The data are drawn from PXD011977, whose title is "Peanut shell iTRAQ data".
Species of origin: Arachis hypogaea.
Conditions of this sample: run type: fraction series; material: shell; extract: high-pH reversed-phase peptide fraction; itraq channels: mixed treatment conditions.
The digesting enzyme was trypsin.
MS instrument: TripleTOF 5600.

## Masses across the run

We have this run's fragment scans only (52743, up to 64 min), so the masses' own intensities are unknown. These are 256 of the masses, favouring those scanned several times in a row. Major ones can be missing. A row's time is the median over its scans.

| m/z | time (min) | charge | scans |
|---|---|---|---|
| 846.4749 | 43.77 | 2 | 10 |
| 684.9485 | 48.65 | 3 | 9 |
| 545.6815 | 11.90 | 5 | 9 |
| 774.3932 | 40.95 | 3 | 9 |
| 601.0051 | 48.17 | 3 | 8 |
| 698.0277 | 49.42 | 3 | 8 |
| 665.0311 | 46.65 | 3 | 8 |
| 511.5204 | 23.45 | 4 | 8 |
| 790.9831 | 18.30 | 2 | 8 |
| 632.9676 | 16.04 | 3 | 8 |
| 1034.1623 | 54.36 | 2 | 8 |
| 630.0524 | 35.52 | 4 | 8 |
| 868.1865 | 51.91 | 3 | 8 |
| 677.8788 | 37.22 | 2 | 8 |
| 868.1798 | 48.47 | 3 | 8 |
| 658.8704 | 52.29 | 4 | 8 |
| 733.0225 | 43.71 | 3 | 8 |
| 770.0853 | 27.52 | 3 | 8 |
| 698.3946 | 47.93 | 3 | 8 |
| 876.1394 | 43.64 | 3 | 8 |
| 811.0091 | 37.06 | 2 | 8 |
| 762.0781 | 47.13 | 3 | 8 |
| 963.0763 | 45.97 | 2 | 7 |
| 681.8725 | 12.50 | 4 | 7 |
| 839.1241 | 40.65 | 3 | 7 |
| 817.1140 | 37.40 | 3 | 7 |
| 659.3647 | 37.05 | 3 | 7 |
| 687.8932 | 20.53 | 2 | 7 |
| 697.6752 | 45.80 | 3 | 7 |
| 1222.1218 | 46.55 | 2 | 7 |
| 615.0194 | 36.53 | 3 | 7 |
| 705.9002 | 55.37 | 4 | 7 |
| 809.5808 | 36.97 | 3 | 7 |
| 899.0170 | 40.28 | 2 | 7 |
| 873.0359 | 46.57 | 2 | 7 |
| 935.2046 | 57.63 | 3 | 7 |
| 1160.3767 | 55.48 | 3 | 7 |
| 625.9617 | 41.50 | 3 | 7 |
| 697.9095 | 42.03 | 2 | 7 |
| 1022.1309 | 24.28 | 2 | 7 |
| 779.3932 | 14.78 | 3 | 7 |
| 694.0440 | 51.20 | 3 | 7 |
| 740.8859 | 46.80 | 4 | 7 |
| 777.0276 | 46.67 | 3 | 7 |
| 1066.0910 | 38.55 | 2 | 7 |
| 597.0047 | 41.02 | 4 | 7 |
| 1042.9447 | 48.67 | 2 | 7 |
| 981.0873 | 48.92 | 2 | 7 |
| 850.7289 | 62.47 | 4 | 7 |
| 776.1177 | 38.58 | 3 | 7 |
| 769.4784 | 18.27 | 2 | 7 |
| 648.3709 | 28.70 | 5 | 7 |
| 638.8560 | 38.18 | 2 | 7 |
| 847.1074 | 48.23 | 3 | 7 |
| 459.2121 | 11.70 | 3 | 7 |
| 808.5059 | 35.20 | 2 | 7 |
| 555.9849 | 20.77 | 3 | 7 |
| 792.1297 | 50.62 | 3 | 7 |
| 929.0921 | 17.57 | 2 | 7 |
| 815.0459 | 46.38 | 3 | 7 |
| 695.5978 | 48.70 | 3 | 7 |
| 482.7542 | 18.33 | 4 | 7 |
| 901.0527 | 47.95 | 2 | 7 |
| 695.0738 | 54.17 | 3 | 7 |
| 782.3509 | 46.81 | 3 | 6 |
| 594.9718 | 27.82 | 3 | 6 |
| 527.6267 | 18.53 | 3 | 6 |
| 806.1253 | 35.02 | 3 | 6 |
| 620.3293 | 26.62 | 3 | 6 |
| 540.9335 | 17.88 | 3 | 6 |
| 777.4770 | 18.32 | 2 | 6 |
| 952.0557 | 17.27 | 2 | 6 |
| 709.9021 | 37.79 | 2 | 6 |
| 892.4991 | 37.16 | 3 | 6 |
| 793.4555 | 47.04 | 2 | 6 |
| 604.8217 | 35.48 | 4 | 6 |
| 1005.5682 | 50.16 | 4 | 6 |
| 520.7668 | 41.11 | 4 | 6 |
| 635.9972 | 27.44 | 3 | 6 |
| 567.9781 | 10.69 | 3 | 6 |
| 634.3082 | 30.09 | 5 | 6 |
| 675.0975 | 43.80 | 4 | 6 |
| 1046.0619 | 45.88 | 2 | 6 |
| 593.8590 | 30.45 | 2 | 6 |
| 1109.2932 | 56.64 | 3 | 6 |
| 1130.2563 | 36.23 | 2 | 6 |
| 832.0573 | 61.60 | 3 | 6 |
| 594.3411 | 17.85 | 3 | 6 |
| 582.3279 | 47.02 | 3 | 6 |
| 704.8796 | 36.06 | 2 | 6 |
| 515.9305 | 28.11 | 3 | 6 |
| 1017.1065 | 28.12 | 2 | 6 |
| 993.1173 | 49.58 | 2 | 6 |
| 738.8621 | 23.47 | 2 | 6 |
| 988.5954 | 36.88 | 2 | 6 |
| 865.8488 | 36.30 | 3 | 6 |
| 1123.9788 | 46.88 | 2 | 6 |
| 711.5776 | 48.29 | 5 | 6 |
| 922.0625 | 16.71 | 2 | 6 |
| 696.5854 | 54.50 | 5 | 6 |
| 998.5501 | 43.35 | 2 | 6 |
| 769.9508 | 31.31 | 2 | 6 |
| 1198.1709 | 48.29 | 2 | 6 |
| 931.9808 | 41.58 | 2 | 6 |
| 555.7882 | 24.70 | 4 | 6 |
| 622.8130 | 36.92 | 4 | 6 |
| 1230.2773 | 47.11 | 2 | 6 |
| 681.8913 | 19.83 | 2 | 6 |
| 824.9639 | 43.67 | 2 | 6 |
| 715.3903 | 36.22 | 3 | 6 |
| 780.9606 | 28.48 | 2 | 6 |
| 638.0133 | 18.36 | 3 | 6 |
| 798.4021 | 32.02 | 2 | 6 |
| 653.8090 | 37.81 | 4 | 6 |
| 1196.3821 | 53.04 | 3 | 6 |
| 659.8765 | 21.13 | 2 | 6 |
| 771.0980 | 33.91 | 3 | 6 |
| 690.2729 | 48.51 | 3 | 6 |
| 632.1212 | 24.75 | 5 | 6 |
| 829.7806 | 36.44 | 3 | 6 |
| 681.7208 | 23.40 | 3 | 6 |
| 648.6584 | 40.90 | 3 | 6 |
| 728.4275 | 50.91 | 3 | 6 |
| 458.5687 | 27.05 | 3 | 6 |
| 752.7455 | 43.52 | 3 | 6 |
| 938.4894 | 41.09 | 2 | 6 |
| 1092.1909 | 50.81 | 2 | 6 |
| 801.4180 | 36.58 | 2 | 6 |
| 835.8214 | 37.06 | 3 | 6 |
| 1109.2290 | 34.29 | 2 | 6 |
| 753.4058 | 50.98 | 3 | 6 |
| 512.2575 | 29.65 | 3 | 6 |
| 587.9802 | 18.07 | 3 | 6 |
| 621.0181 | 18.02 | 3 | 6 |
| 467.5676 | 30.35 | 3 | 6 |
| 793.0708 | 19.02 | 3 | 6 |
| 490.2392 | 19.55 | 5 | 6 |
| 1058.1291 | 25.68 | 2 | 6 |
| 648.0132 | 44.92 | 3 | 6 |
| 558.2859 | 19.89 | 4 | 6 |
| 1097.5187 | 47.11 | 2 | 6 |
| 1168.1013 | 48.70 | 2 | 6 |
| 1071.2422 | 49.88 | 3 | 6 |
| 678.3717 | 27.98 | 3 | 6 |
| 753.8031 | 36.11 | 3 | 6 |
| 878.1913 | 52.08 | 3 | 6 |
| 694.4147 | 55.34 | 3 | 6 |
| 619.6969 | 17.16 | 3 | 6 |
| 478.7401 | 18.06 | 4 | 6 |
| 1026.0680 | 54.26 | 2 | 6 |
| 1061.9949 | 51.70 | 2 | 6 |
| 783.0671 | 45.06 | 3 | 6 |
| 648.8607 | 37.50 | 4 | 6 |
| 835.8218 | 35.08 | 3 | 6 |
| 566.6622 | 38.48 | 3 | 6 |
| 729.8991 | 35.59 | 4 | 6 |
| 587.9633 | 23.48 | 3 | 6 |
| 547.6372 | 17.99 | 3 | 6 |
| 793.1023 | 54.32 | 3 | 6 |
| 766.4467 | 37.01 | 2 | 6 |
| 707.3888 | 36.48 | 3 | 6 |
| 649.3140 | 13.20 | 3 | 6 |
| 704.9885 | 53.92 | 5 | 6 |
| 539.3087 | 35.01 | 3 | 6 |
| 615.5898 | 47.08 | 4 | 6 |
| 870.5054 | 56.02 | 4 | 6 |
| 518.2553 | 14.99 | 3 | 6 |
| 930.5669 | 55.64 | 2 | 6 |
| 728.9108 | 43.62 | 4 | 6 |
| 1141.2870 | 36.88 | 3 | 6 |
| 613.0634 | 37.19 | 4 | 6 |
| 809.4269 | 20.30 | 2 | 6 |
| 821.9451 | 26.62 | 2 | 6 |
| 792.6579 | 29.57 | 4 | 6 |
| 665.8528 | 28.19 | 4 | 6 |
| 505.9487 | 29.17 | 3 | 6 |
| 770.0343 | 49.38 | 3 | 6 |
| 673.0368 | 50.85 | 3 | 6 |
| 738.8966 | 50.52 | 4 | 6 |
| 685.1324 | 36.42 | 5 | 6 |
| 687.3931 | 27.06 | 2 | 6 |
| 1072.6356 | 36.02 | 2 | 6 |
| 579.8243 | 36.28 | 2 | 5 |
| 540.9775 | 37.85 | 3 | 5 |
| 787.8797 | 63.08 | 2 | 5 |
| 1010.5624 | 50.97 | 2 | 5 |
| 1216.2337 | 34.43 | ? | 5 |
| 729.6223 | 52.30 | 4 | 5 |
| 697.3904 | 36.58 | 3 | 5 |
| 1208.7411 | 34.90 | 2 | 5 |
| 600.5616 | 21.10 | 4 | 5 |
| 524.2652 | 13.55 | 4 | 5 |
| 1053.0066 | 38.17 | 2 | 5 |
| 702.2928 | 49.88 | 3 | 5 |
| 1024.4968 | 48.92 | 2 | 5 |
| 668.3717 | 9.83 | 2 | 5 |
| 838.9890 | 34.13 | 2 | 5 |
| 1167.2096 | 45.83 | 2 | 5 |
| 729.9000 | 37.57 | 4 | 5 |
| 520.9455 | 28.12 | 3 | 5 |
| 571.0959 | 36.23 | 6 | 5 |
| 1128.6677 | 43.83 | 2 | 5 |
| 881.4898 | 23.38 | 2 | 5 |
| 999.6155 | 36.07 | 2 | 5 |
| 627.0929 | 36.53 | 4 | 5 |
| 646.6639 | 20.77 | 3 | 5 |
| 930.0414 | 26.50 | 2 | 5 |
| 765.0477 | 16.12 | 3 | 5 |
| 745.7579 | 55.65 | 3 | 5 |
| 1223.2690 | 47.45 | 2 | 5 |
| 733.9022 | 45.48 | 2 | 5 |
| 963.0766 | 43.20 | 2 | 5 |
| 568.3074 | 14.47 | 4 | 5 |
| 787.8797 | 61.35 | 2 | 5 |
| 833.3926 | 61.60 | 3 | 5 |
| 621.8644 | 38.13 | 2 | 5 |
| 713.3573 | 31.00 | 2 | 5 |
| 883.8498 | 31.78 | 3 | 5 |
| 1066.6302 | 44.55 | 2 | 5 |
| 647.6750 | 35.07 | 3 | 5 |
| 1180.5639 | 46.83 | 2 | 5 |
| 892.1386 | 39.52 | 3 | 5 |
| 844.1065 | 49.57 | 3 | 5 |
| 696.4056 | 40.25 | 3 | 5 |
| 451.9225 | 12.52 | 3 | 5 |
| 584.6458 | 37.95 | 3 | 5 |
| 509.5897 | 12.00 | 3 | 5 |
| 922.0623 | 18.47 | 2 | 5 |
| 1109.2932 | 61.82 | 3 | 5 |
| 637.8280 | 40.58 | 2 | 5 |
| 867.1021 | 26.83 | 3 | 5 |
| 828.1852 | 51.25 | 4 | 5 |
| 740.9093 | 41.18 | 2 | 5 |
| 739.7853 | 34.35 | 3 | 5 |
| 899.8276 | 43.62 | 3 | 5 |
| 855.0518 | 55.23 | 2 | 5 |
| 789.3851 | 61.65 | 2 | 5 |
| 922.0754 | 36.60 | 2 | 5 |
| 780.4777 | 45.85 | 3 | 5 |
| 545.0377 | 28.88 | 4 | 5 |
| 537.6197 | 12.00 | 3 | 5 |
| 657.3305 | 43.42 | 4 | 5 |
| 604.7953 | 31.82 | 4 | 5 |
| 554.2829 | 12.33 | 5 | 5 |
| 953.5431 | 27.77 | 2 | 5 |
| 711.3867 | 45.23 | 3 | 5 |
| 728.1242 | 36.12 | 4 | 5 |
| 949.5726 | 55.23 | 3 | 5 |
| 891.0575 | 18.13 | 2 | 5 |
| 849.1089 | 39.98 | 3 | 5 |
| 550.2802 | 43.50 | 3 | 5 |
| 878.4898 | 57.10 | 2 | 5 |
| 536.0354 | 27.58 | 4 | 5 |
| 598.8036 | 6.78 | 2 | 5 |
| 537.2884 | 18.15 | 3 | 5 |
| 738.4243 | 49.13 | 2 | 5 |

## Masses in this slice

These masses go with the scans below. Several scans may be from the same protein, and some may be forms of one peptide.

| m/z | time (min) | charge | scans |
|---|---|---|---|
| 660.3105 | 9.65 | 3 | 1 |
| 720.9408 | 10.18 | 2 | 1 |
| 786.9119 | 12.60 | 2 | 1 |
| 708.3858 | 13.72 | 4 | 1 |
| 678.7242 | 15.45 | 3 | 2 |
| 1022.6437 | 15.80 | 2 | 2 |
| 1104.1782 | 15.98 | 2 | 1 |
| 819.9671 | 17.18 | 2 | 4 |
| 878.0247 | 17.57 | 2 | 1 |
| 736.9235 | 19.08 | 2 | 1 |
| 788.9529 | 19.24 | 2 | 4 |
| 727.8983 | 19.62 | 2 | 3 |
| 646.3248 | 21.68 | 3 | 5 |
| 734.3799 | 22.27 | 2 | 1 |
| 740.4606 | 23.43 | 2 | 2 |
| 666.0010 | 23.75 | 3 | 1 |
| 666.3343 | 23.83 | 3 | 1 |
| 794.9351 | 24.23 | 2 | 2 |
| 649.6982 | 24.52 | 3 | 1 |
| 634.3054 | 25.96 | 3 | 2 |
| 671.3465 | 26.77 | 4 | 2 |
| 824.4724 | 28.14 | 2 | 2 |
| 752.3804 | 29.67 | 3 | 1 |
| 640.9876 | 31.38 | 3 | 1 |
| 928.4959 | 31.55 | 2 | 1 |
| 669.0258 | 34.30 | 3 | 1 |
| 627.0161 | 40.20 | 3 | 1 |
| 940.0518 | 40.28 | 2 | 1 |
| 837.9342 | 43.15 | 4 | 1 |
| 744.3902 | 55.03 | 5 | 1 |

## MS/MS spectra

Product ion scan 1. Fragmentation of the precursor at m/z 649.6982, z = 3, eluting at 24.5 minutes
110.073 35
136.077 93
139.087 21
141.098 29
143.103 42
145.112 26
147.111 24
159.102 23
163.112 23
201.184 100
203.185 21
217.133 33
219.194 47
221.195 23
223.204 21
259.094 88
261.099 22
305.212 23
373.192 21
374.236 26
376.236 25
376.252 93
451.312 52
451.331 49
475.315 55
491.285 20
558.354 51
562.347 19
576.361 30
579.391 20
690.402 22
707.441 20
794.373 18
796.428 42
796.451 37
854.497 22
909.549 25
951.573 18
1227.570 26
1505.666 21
Fragment matches: y_1 451.312 | y_3 707.441 | y_4 854.497 | y_5 951.573 | b_1 376.252 | b_2 475.315 | b_3 576.361 | b_5 796.451 | b_6 909.549 | y_2-NH3 562.347 | y_3-NH3 690.402 | b_3-H2O 558.354 | immonium Y 136.077 | tag ion 305.212
Top candidate: (itraq8)-AVTYGLSPFQQK(itraq8)
Confidence: 99%
Also possible: n/a
Protein: Cytochrome b-c1 complex subunit 8 (Ahy_A01g004215, A0A445EVJ9)

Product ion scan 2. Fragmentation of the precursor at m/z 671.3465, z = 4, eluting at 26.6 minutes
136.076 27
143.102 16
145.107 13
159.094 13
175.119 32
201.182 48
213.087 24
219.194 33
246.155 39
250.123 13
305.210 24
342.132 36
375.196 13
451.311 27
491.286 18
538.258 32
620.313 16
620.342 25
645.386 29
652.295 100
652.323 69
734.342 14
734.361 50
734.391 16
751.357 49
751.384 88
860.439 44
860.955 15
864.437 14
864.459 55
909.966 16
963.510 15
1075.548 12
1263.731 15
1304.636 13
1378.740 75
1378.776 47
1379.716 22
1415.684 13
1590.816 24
Fragment matches: y_1 175.119 | y_2 246.155 | y_3 375.196 | y_4 538.258 | y_5 652.295 | y_6 751.384 | y_7 864.459 | y_8 963.510 | y_11 1304.636 | b_1 491.286 | b_2 620.342 | b_3 734.391 | b_5 1263.731 | b_6 1378.740 | b_8 1590.816 | b_9(2+) 860.439 | b_10(2+) 909.966 | y_6-NH3 734.342 | y_9-NH3 1075.548 | internal DP 213.087 | internal PK(itraq8)D 645.386 | immonium Y 136.076 | immonium W 159.094 | tag ion 305.210
Top candidate: (itraq8)-WENPK(itraq8)DPDEVLVNYEAR
Confidence: 99%
Also possible: n/a
Protein: peptidylprolyl isomerase (DS421_19g645320, A0A6B9V5B3)

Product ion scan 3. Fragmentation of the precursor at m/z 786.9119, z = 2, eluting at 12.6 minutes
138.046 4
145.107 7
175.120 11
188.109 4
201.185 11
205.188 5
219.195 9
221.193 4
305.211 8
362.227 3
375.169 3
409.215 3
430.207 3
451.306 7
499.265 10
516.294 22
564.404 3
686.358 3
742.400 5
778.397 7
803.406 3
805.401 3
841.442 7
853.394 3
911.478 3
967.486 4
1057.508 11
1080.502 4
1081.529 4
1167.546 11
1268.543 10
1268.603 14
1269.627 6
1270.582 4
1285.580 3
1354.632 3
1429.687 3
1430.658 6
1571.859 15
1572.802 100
Fragment matches: y_1 175.120 | y_4 516.294 | y_7 803.406 | y_9 1080.502 | y_10 1167.546 | b_5 841.442 | b_7 1057.508 | b_9 1285.580 | y_4-NH3 499.265 | p-NH3(2+) 778.397 | p 1572.802 | tag ion 305.211
Top candidate: (itraq8)-TSNYASEPMLR
Confidence: 99%
Also possible: n/a
Protein: Protein argonaute (Ahy_A07g031552, A0A445C479)

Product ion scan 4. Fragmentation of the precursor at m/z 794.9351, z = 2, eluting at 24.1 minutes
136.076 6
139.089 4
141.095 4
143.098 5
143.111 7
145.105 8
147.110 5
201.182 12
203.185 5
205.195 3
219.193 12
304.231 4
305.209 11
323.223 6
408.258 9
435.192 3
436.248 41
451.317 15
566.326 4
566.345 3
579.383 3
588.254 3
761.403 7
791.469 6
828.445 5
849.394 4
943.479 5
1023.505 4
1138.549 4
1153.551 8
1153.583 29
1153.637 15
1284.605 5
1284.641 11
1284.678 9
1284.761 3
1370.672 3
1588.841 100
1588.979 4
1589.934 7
Fragment matches: y_1 451.317 | y_2 566.345 | y_4 828.445 | y_5 943.479 | y_7 1153.583 | b_1 436.248 | b_4 761.403 | b_6 1023.505 | b_7 1138.549 | a_1 408.258 | p 1588.841
Top candidate: (itraq8)-MPLDFDDK(itraq8)
Confidence: 99%
Also possible: n/a
Protein: Dual specificity protein phosphatase 4 (Ahy_A09g042676, A0A445BGJ5)

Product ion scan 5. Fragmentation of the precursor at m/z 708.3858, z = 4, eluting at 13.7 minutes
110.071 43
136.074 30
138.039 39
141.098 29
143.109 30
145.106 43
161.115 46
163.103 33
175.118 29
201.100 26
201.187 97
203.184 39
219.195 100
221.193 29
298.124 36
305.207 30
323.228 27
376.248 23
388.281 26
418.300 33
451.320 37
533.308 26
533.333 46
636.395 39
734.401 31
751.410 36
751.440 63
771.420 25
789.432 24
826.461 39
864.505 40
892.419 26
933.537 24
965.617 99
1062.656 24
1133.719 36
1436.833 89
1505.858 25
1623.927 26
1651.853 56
Fragment matches: y_3 636.395 | y_5 864.505 | b_1 418.300 | b_2 533.333 | b_3 965.617 | b_4 1062.656 | b_5 1133.719 | b_8 1436.833 | b_10(2+) 826.461 | y_4-NH3 734.401 | y_6-H2O 933.537 | b_9-H2O 1505.858
Top candidate: (itraq8)-LDK(itraq8)PASTDSQPMSIDNK(itraq8)A
Confidence: 99%
Also possible: n/a
Protein: peptidylprolyl isomerase (DS421_19g645320, A0A6B9V5B3)

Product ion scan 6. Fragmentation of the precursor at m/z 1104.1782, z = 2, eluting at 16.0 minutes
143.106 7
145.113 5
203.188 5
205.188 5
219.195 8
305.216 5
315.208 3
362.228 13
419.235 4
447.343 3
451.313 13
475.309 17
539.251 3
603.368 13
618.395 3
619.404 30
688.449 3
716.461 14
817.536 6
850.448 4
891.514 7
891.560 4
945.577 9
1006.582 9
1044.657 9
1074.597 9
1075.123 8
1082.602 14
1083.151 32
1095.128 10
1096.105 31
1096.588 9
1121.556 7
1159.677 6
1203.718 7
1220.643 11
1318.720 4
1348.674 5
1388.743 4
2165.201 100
Fragment matches: none made
Top candidate: not identified

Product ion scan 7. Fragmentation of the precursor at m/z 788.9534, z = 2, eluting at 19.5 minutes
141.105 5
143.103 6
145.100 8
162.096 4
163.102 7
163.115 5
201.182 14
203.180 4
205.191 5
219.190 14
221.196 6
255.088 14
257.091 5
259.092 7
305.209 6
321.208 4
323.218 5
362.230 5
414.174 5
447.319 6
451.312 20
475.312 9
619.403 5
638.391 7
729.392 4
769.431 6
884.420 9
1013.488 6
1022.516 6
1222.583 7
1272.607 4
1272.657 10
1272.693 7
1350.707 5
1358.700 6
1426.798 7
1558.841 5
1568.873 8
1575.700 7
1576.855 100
Fragment matches: y_1 451.312 | b_1 362.230 | b_2 475.312 | b_3 638.391 | b_4 769.431 | b_6 1013.488 | a_2 447.319 | tag ion 305.209
Top candidate: (itraq8)-GIYMDEIK(itraq8)
Confidence: 98%
Also possible: n/a
Protein: DNA replication licensing factor MCM3 (Ahy_A03g010419, A0A445DM54)

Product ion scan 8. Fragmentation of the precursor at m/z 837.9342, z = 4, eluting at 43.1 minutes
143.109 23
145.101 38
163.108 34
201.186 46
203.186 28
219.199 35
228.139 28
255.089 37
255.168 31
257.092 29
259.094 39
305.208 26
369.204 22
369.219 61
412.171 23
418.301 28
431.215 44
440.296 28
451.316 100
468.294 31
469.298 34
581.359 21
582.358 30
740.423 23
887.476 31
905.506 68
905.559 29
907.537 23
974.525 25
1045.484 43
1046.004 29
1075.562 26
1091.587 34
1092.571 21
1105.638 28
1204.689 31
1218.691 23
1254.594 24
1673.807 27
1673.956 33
Fragment matches: y_1 451.316 | y_2 582.358 | y_4 740.423 | y_6 974.525 | y_7 1075.562 | b_19(2+) 1045.484 | tag ion 305.208
Top candidate: (itraq8)-GGLATGQGTDASHVSEAMDLATSFASMK(itraq8)
Confidence: 60%
Also possible: n/a
Protein: Alanine--tRNA ligase (Ahy_A03g016492, A0A445E3E5), if the peptide is right

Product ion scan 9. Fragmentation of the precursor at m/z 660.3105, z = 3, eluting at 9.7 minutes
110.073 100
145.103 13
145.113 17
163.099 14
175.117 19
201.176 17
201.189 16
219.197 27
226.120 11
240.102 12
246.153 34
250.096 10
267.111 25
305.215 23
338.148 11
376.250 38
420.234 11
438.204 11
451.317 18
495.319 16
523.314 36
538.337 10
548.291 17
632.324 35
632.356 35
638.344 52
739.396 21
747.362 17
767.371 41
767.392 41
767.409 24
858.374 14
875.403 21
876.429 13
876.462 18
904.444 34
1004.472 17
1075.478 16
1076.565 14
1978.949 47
Fragment matches: y_1 175.117 | y_2 246.153 | y_6 632.324 | y_7 747.362 | y_9 1004.472 | b_1 376.250 | b_2 523.314 | b_3 638.344 | b_4 767.392 | b_5 904.444 | a_2 495.319 | a_4 739.396 | p 1978.949 | internal EH 267.111 | internal EHA 338.148 | immonium H 110.073
Top candidate: (itraq8)-AFN(deam)EHAEQDGSIEAR
Confidence: 99%
Also possible: n/a
Protein: MSP domain-containing protein (Ahy_B02g061606, A0A445ALD8)

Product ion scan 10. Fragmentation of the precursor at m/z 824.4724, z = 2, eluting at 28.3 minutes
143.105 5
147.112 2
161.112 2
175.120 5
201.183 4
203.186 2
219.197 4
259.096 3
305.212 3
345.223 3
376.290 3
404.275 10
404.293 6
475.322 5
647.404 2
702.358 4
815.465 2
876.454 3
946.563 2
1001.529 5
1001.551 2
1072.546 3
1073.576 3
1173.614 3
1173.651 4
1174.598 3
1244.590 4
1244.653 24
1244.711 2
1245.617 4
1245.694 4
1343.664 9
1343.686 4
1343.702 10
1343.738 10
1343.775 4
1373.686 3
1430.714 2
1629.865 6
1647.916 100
Fragment matches: y_1 175.120 | y_3 345.223 | y_6 702.358 | y_8 1001.529 | y_9 1072.546 | y_10 1173.614 | y_11 1244.653 | b_1 404.275 | b_2 475.322 | b_4 647.404 | b_6 946.563 | a_1 376.290 | p-H2O(2+) 815.465 | p 1647.916
Top candidate: (itraq8)-VATAWLNNEAVR
Confidence: 99%
Also possible: n/a
Protein: Carboxypeptidase (Ahy_B09g095411, A0A444XDS2)

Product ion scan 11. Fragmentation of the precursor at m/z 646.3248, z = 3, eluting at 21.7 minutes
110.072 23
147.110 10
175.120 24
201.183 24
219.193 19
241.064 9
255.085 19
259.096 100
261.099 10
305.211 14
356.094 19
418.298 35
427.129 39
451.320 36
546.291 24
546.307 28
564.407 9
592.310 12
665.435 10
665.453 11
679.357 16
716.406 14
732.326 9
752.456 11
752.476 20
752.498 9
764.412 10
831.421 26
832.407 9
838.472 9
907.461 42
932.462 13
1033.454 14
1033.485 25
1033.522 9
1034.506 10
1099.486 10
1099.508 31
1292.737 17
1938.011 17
Fragment matches: y_1 175.120 | y_9 1099.508 | b_1 418.298 | b_5 838.472 | b_12(2+) 832.407 | immonium H 110.072 | tag ion 305.211
Top candidate: (itraq8)-LPEGHGYDDFEVVR
Confidence: 90%
Also possible: n/a
Protein: Aminotransferase class I/classII large domain-containing protein (Ahy_B09g094760, A0A444XCE4)

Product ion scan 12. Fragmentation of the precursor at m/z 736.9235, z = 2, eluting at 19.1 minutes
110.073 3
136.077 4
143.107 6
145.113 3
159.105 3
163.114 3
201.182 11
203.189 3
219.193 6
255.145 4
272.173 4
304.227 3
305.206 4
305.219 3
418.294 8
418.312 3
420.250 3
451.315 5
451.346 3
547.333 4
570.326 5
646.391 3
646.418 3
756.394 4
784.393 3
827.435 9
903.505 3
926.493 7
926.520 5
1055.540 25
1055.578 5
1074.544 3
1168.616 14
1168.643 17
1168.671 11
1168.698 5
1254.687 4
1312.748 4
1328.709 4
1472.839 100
Fragment matches: y_2 272.173 | y_5 570.326 | y_7 756.394 | y_8 827.435 | y_9 926.493 | y_10 1055.540 | b_1 418.294 | b_2 547.333 | b_3 646.418 | b_6 903.505 | y_2-NH3 255.145
Top candidate: (itraq8)-IEVAGENALPR
Confidence: 99%
Also possible: n/a
Protein: Beta-amylase (Ahy_B03g067031, A0A445A5U4)

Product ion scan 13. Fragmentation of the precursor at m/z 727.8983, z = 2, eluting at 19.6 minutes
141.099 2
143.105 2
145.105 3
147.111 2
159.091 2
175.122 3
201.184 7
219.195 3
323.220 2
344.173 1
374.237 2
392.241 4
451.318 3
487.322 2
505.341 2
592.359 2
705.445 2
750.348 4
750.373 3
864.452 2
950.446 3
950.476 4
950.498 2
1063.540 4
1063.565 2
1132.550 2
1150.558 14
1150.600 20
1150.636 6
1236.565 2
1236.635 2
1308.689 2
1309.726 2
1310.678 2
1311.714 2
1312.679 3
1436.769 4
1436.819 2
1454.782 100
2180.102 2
Fragment matches: y_1 175.122 | y_6 750.348 | y_8 950.476 | y_9 1063.565 | b_1 392.241 | b_3 592.359 | b_4 705.445 | y_2-NH3 344.173 | b_2-H2O 487.322 | immonium W 159.091
Top candidate: (itraq8)-SLSISTSNWR
Confidence: 90%
Also possible: n/a
Protein: Carbamoyl phosphate synthase small chain, chloroplastic (Ahy_A10g048554, A0A445B5D2)

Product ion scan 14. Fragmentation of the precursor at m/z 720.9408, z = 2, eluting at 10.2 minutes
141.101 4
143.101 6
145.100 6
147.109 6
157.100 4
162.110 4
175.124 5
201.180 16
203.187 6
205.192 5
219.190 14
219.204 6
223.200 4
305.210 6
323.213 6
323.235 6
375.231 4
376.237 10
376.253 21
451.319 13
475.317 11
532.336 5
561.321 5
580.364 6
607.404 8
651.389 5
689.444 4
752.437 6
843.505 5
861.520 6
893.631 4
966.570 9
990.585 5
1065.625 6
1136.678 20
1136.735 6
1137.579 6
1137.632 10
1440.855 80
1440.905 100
Fragment matches: y_1 451.319 | y_2 580.364 | y_3 651.389 | y_4 752.437 | y_6 966.570 | y_7 1065.625 | b_1 376.253 | b_2 475.317 | b_4 689.444 | b_6 861.520 | b_7 990.585 | b_6-H2O 843.505 | tag ion 305.210
Top candidate: (itraq8)-AVTITAEK(itraq8)
Confidence: 99%
Also possible: n/a
Protein: Alanine--tRNA ligase (Ahy_A03g016492, A0A445E3E5)

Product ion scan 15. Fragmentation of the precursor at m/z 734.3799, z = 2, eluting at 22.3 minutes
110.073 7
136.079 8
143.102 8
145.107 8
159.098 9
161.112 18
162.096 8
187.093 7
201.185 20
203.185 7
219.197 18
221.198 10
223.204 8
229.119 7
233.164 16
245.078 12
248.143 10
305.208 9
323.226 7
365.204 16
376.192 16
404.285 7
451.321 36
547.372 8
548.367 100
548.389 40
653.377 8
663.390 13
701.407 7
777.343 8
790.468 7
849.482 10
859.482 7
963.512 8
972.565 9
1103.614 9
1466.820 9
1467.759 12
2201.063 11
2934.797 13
Fragment matches: y_1 451.321 | y_2 548.367 | y_3 663.390 | y_4 849.482 | y_5 963.512 | b_3 376.192 | a_2 233.164
Top candidate: FLDENWDPK(itraq8)
Confidence: 99%
Also possible: n/a
Protein: Protein argonaute (Ahy_A07g031552, A0A445C479)

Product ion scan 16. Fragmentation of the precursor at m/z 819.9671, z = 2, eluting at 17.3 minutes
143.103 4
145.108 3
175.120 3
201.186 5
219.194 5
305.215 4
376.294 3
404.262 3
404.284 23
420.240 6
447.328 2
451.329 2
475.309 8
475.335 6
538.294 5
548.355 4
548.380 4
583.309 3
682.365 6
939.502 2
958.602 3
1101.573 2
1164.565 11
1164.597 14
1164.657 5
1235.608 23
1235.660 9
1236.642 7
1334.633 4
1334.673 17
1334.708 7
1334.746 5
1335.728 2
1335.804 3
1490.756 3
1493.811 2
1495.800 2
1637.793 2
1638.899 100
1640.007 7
Fragment matches: y_1 175.120 | y_4 538.294 | y_10 1164.597 | y_11 1235.608 | b_1 404.284 | b_2 475.309 | a_2 447.328 | p 1638.899
Top candidate: (itraq8)-VAPEVTAEYTVR
Confidence: 90%
Also possible: n/a
Protein: Fructose-bisphosphate aldolase (Ahy_A06g028028, A0A445CQ94)

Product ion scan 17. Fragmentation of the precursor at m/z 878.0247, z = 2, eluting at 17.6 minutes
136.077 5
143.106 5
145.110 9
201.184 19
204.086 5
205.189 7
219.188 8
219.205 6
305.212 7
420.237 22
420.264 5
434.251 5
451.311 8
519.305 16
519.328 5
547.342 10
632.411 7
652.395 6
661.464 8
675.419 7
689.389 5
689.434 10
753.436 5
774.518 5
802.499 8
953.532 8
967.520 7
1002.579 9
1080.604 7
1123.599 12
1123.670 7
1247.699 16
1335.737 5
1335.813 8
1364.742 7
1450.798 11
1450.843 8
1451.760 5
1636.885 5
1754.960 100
Fragment matches: y_1 451.311 | y_4 652.395 | y_5 753.436 | y_7 953.532 | b_1 420.237 | b_2 519.305 | b_5 802.499 | b_7 1002.579 | b_10 1247.699 | tag ion 305.212
Top candidate: (itraq8)-DVIGIAETGSGK(itraq8)
Confidence: 99%
Also possible: n/a
Protein: DEAD-box ATP-dependent RNA helicase 21 (Ahy_B01g056206, A0A445AYA8)

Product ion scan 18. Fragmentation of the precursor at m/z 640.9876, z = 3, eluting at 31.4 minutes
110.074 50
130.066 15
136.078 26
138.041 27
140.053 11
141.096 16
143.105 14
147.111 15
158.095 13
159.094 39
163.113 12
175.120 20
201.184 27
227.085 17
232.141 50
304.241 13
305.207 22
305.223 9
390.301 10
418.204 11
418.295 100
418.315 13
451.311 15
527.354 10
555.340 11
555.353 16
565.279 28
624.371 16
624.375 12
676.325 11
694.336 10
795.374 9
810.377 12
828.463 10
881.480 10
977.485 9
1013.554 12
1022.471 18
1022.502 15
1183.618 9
Fragment matches: y_1 175.120 | y_2 232.141 | y_4 418.204 | y_5 565.279 | y_7 795.374 | y_10 1022.502 | b_1 418.295 | b_2 555.353 | b_4 828.463 | b_7 1013.554 | y_1-NH3 158.095 | b_3-H2O 624.375 | b_5-H2O 881.480 | a_1 390.301 | a_2 527.354 | immonium W 159.094
Top candidate: (itraq8)-LHSWAGGLTEFADGR
Confidence: 99%
Also possible: n/a
Protein: glucan endo-1,3-beta-D-glucosidase (Ahy_A10g047303, A0A445B277)

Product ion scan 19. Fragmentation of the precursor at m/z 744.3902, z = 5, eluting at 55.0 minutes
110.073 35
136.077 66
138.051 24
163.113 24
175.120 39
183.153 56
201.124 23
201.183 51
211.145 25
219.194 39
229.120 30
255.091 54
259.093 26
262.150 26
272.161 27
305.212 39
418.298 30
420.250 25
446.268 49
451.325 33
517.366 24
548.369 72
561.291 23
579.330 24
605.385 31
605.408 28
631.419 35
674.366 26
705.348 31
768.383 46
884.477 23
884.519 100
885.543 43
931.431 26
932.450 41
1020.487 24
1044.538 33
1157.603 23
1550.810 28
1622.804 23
Fragment matches: y_1 175.120 | y_2 262.150 | y_4 446.268 | y_5 561.291 | y_8 884.519 | b_4 768.383 | b_5 931.431 | b_6 1044.538 | b_7 1157.603 | b_9(2+) 705.348 | b_11 1622.804 | b_14-H2O(2+) 932.450 | internal ALS 272.161 | immonium H 110.073 | immonium Y 136.077 | tag ion 305.212
Top candidate: (itraq8)-DNYAYLLHDVNTGTVGVVDPSEAVPIIDALSR
Confidence: 90%
Also possible: n/a
Protein: hydroxyacylglutathione hydrolase (Ahy_B08g094318, A0A444Y8H8)

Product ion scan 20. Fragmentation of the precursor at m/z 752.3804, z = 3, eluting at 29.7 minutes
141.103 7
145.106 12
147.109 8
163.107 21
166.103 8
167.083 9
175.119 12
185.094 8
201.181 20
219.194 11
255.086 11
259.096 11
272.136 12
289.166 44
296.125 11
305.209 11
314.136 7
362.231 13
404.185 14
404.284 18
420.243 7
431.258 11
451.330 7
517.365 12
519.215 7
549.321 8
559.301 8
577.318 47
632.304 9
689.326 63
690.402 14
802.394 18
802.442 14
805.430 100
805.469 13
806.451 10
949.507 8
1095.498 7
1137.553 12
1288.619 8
Fragment matches: y_1 175.119 | y_2 289.166 | y_3 404.185 | y_4 519.215 | y_5 632.304 | y_6 689.326 | y_7 802.394 | y_10 1137.553 | b_1 362.231 | b_3 577.318 | b_4 690.402 | b_5 805.430 | y_2-NH3 272.136 | b_2-H2O 431.258 | b_10-H2O 1288.619 | a_3 549.321 | tag ion 305.209
Top candidate: (itraq8)-GSQLDPSESTFLGLDDNR
Confidence: 99%
Also possible: n/a
Protein: Uncharacterized protein (Ahy_A10g049345, A0A445B6X0)

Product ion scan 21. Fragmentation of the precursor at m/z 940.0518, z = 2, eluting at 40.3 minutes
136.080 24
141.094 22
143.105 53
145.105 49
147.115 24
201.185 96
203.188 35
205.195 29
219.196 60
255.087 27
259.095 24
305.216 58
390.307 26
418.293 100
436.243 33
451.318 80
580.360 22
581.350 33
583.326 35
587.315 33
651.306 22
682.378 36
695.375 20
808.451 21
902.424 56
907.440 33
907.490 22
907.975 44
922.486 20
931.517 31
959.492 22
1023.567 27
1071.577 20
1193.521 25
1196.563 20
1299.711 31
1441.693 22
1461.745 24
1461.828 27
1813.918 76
Fragment matches: y_1 451.318 | y_2 580.360 | y_6 1071.577 | b_1 418.293 | b_2 581.350 | b_6 1023.567 | b_8 1299.711 | a_1 390.307 | p-NH3(2+) 931.517
Top candidate: (itraq8)-IYNLTNYLEK(itraq8)
Confidence: 99%
Also possible: n/a
Protein: Vacuolar protein sorting-associated protein 11 homolog (Ahy_A02g006981, A0A445EBG8)

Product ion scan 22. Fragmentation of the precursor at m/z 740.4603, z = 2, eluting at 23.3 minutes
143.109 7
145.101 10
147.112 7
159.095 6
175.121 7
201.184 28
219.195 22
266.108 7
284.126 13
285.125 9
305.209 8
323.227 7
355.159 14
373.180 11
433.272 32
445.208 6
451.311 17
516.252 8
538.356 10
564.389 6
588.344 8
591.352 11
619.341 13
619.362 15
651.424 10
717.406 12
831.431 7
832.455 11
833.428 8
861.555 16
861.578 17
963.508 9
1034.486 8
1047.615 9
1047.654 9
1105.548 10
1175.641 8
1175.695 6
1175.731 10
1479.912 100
Fragment matches: y_1 451.311 | y_2 538.356 | y_3 651.424 | y_5 861.578 | y_6 1047.654 | b_1 433.272 | b_2 619.341 | a_2 591.352 | p 1479.912
Top candidate: (itraq8)-QWPLISK(itraq8)
Confidence: 99%
Also possible: n/a
Protein: Protein argonaute (Ahy_A07g031552, A0A445C479)

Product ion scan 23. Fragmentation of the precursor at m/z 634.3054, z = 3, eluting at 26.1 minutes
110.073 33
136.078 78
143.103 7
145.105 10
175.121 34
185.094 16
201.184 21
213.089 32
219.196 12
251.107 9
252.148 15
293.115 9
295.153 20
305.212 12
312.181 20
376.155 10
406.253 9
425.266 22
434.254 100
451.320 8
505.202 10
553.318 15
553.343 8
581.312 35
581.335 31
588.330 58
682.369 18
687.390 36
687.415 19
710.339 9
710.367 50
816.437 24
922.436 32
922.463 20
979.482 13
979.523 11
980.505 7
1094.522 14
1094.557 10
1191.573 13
Fragment matches: y_1 175.121 | y_2 312.181 | y_3 425.266 | y_4 588.330 | y_5 687.390 | y_6 816.437 | y_7 979.482 | y_8 1094.522 | y_9 1191.573 | b_1 434.254 | b_2 581.312 | b_3 710.367 | b_5 922.436 | y_2-NH3 295.153 | a_1 406.253 | a_2 553.318 | a_3 682.369 | internal PD-CO 185.094 | internal PD 213.089 | internal YE 293.115 | immonium H 110.073 | immonium Y 136.078 | tag ion 305.212
Top candidate: (itraq8)-EFEPDYEVYLHR
Confidence: 99%
Also possible: n/a
Protein: RNA helicase (Ahy_A02g005555, A0A445E6Z9)

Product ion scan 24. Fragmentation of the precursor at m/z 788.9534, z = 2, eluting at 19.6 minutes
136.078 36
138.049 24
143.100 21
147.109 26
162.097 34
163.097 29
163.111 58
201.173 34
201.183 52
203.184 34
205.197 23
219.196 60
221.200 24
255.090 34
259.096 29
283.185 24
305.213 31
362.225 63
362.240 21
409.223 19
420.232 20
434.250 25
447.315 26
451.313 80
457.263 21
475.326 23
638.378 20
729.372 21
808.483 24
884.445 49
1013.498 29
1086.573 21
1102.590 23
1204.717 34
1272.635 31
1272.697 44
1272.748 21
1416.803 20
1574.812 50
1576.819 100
Same precursor as scan 7 and at about the same time. Recurring here: scan 7's b_1, b_3, b_6 and y_1.
Fragment matches: y_1 451.313 | y_4 808.483 | y_6 1102.590 | b_1 362.240 | b_2 475.326 | b_3 638.378 | b_5 884.445 | b_6 1013.498 | a_2 447.315 | immonium Y 136.078 | tag ion 305.213
Top candidate: (itraq8)-GIYMDEIK(itraq8)
Confidence: 99%
Also possible: n/a
Protein: DNA replication licensing factor MCM3 (Ahy_A03g010419, A0A445DM54)

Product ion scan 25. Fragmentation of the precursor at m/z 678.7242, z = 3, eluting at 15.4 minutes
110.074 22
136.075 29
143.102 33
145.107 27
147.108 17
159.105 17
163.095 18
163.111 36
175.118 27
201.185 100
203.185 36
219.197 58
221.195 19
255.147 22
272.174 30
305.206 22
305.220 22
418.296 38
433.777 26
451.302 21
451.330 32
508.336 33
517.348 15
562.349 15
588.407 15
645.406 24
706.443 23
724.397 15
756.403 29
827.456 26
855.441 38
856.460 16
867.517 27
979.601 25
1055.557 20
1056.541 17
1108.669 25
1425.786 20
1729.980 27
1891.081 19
Against scan 12, this peptide measures about 561.32 Da heavier. Shared peaks include scan 12's y_2, y_7 and y_10. Shifted by that mass: scan 12's b_2 to 1108.669 (b_4 here).
Fragment matches: y_1 175.118 | y_2 272.174 | y_7 756.403 | y_10 1055.557 | b_2(2+) 433.777 | b_4 1108.669 | y_2-NH3 255.147
Top candidate: (itraq8)-EK(itraq8)IEVAGENALPR
Confidence: 99%
Also possible: n/a
Protein: Beta-amylase (Ahy_B03g067031, A0A445A5U4)

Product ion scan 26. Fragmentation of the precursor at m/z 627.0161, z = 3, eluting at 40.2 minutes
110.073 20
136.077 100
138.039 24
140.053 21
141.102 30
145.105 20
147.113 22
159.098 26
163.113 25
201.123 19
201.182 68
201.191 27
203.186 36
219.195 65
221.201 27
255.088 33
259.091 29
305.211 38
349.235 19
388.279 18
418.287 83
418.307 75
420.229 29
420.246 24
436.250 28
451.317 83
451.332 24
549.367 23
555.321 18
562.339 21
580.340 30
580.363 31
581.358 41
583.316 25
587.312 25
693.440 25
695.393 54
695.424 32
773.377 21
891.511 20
Same neutral mass as scan 21, at another charge and at about the same time. Recurring here: that scan's b_2, y_1 and y_2.
Fragment matches: y_1 451.317 | y_2 580.363 | y_3 693.440 | b_2 581.358 | b_3 695.393 | y_2-H2O 562.339 | y_4-NH3(2+) 420.246 | b_5-H2O 891.511 | immonium Y 136.077 | tag ion 305.211
Top candidate: (itraq8)-IYNLTNYLEK(itraq8)
Confidence: 98%
Also possible: n/a
Protein: Vacuolar protein sorting-associated protein 11 homolog (Ahy_A02g006981, A0A445EBG8)

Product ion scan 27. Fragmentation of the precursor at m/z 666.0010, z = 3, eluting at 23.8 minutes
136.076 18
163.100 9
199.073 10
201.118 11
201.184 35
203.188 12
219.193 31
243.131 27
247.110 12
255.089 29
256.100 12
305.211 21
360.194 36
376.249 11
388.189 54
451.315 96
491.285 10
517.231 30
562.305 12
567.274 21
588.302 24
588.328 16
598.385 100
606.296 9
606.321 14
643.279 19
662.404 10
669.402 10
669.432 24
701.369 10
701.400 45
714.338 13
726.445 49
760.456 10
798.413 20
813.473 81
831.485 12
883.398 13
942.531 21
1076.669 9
Fragment matches: y_5 588.302 | y_6 701.400 | b_1 376.249 | b_2 491.285 | b_3 606.296 | b_5 883.398 | immonium Y 136.076 | tag ion 305.211
Top candidate: (itraq8)-ADDYNANNIIGENLR
Confidence: 90%
Also possible: n/a
Protein: XS domain-containing protein (Ahy_A03g011363, A0A445DQL1)

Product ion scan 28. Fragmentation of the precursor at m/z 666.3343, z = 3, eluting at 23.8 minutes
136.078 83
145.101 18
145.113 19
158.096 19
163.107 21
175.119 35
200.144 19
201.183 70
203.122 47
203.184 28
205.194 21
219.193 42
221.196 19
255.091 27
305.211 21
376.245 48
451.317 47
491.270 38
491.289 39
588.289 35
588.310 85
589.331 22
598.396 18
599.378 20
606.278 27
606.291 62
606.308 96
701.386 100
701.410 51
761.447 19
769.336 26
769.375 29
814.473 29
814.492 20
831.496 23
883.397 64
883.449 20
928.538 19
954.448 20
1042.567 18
Fragment matches: y_1 175.119 | y_5 588.310 | y_6 701.386 | y_7 814.473 | y_8 928.538 | y_9 1042.567 | b_1 376.245 | b_2 491.270 | b_3 606.308 | b_4 769.375 | b_5 883.397 | b_6 954.448 | b_3-H2O 588.289 | immonium Y 136.078 | tag ion 305.211
Top candidate: (itraq8)-ADDYNANNIIGENLR at M+1
Confidence: 90%
Also possible: n/a
Protein: XS domain-containing protein (Ahy_A03g011363, A0A445DQL1)

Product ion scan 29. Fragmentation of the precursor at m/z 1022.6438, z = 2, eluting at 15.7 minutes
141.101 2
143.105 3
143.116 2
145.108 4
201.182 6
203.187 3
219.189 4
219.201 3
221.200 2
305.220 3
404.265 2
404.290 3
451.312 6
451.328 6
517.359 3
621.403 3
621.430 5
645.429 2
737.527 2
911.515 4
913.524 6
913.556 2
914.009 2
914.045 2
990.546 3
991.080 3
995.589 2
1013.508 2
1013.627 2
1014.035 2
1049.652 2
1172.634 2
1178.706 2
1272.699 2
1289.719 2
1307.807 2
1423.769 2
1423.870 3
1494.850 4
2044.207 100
Fragment matches: y_1 451.312 | y_3 621.430 | y_7 1049.652 | y_8 1178.706 | b_1 737.527 | b_3 995.589 | b_8 1494.850 | y_9-H2O 1289.719 | p-H2O(2+) 1013.627
Top candidate: (itraq8)-K(itraq8)EELSLDAVK(itraq8)
Confidence: 90%
Also possible: n/a
Protein: RNA helicase (Ahy_A02g005555, A0A445E6Z9)

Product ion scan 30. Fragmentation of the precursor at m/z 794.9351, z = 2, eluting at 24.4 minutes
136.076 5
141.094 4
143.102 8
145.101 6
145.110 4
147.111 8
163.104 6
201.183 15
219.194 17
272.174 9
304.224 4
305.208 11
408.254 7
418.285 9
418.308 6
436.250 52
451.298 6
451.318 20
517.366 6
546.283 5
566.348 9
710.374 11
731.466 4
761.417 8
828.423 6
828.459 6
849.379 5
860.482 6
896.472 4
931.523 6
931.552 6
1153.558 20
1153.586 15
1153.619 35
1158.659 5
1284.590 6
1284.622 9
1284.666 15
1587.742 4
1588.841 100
Same precursor as scan 4 and at about the same time. Recurring here: scan 4's b_1, b_4, y_1 and y_2.
Fragment matches: y_1 451.318 | y_2 566.348 | y_7 1153.619 | b_1 436.250 | b_4 761.417 | a_1 408.254 | p 1588.841
Top candidate: (itraq8)-MPLDFDDK(itraq8)
Confidence: 95%
Also possible: n/a
Protein: Dual specificity protein phosphatase 4 (Ahy_A09g042676, A0A445BGJ5)

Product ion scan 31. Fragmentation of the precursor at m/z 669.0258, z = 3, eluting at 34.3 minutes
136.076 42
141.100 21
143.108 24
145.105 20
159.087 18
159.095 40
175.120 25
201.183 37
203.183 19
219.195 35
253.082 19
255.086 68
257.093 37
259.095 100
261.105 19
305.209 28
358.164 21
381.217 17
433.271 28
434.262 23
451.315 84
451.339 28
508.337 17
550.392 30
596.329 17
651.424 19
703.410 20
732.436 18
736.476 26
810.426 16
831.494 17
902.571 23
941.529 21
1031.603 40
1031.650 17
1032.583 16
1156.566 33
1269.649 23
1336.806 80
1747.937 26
Fragment matches: y_1 451.315 | y_2 550.392 | y_3 736.476 | b_1 433.271 | b_2 596.329 | b_7 1156.566 | b_8 1269.649 | immonium Y 136.076
Top candidate: (itraq8)-QYLSMNDLWVK(itraq8)
Confidence: 98%
Also possible: n/a
Protein: threonine synthase (Ahy_Scaffold9g108573, A0A444WMV1)

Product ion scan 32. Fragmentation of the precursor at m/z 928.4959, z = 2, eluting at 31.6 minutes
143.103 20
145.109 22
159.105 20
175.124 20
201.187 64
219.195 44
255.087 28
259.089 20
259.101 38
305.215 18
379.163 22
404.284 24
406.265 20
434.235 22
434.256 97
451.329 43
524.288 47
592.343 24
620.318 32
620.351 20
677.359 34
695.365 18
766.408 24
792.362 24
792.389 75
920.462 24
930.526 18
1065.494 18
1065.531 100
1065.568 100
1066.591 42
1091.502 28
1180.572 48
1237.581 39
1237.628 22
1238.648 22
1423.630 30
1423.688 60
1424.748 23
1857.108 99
Fragment matches: y_4 524.288 | y_6 766.408 | y_9 1065.568 | b_1 434.256 | b_3 677.359 | a_1 406.265 | a_2 592.343 | tag ion 305.215
Top candidate: (itraq8)-EWGNGLEIEYVSR
Confidence: 75%
Also possible: n/a
Protein: Glycosyltransferase (Ahy_A06g030590, A0A445CWL7), if the peptide is right

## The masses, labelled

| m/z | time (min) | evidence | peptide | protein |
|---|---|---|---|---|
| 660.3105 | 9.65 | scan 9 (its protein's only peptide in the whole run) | (itraq8)-AFN(deam)EHAEQDGSIEAR | MSP domain-containing protein (A0A445ALD8) (rests on one peptide) |
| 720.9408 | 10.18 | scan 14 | (itraq8)-AVTITAEK(itraq8) | Alanine--tRNA ligase (A0A445E3E5) |
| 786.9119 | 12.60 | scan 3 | (itraq8)-TSNYASEPMLR | Protein argonaute (A0A445C479) |
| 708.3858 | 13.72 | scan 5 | (itraq8)-LDK(itraq8)PASTDSQPMSIDNK(itraq8)A | peptidylprolyl isomerase (A0A6B9V5B3) |
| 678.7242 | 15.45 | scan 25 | (itraq8)-EK(itraq8)IEVAGENALPR | Beta-amylase (A0A445A5U4) |
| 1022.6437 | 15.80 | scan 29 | (itraq8)-K(itraq8)EELSLDAVK(itraq8) | RNA helicase (A0A445E6Z9) |
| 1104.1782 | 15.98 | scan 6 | not assigned | - |
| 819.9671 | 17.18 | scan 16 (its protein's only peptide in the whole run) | (itraq8)-VAPEVTAEYTVR | Fructose-bisphosphate aldolase (A0A445CQ94) (rests on one peptide) |
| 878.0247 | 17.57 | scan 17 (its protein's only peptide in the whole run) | (itraq8)-DVIGIAETGSGK(itraq8) | DEAD-box ATP-dependent RNA helicase 21 (A0A445AYA8) (rests on one peptide) |
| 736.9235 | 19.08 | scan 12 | (itraq8)-IEVAGENALPR | Beta-amylase (A0A445A5U4) |
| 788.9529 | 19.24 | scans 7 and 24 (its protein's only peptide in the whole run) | (itraq8)-GIYMDEIK(itraq8) | DNA replication licensing factor MCM3 (A0A445DM54) (rests on one peptide) |
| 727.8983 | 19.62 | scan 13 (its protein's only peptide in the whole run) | (itraq8)-SLSISTSNWR | Carbamoyl phosphate synthase small chain, chloroplastic (A0A445B5D2) (rests on one peptide) |
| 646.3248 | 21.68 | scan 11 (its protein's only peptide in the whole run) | (itraq8)-LPEGHGYDDFEVVR | Aminotransferase class I/classII large domain-containing protein (A0A444XCE4) (rests on one peptide) |
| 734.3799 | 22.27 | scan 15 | FLDENWDPK(itraq8) | Protein argonaute (A0A445C479) |
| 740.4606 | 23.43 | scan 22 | (itraq8)-QWPLISK(itraq8) | Protein argonaute (A0A445C479) |
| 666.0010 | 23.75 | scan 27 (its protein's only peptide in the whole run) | (itraq8)-ADDYNANNIIGENLR | XS domain-containing protein (A0A445DQL1) (rests on one peptide) |
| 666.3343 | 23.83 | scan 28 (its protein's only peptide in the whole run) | (itraq8)-ADDYNANNIIGENLR at M+1 | XS domain-containing protein (A0A445DQL1) (rests on one peptide) |
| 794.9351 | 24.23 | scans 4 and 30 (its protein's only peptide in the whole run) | (itraq8)-MPLDFDDK(itraq8) | Dual specificity protein phosphatase 4 (A0A445BGJ5) (rests on one peptide) |
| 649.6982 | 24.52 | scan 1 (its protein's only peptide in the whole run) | (itraq8)-AVTYGLSPFQQK(itraq8) | Cytochrome b-c1 complex subunit 8 (A0A445EVJ9) (rests on one peptide) |
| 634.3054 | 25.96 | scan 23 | (itraq8)-EFEPDYEVYLHR | RNA helicase (A0A445E6Z9) |
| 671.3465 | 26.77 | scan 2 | (itraq8)-WENPK(itraq8)DPDEVLVNYEAR | peptidylprolyl isomerase (A0A6B9V5B3) |
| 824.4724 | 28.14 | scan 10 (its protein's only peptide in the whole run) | (itraq8)-VATAWLNNEAVR | Carboxypeptidase (A0A444XDS2) (rests on one peptide) |
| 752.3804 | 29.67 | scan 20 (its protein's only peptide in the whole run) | (itraq8)-GSQLDPSESTFLGLDDNR | Uncharacterized protein (A0A445B6X0) (rests on one peptide) |
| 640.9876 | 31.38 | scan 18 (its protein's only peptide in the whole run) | (itraq8)-LHSWAGGLTEFADGR | glucan endo-1,3-beta-D-glucosidase (A0A445B277) (rests on one peptide) |
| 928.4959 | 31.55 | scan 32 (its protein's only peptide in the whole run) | (itraq8)-EWGNGLEIEYVSR (uncertain) | Glycosyltransferase (A0A445CWL7), if the peptide is right (rests on one peptide) |
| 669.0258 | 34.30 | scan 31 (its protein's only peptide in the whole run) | (itraq8)-QYLSMNDLWVK(itraq8) | threonine synthase (A0A444WMV1) (rests on one peptide) |
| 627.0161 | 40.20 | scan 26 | (itraq8)-IYNLTNYLEK(itraq8) | Vacuolar protein sorting-associated protein 11 homolog (A0A445EBG8) |
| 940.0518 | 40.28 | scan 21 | (itraq8)-IYNLTNYLEK(itraq8) | Vacuolar protein sorting-associated protein 11 homolog (A0A445EBG8) |
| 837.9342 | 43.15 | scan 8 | (itraq8)-GGLATGQGTDASHVSEAMDLATSFASMK(itraq8) (uncertain) | Alanine--tRNA ligase (A0A445E3E5), if the peptide is right |
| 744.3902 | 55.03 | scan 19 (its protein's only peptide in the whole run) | (itraq8)-DNYAYLLHDVNTGTVGVVDPSEAVPIIDALSR | hydroxyacylglutathione hydrolase (A0A444Y8H8) (rests on one peptide) |

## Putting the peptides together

- Scans 2 and 5: 2 peptides of peptidylprolyl isomerase (DS421_19g645320, A0A6B9V5B3). These scans cover residues 174-190 and 558-575 of its 575 residues.
- Scans 3, 15 and 22: 3 peptides of Protein argonaute (Ahy_A07g031552, A0A445C479). These scans cover residues 432-442, 668-674 and 753-761 of its 911 residues.
- Scans 12 and 25: 2 peptides of Beta-amylase (Ahy_B03g067031, A0A445A5U4). These scans cover residues 432-444 of its 554 residues.
- Scans 23 and 29: 2 peptides of RNA helicase (Ahy_A02g005555, A0A445E6Z9). These scans cover residues 344-353 and 468-479 of its 538 residues.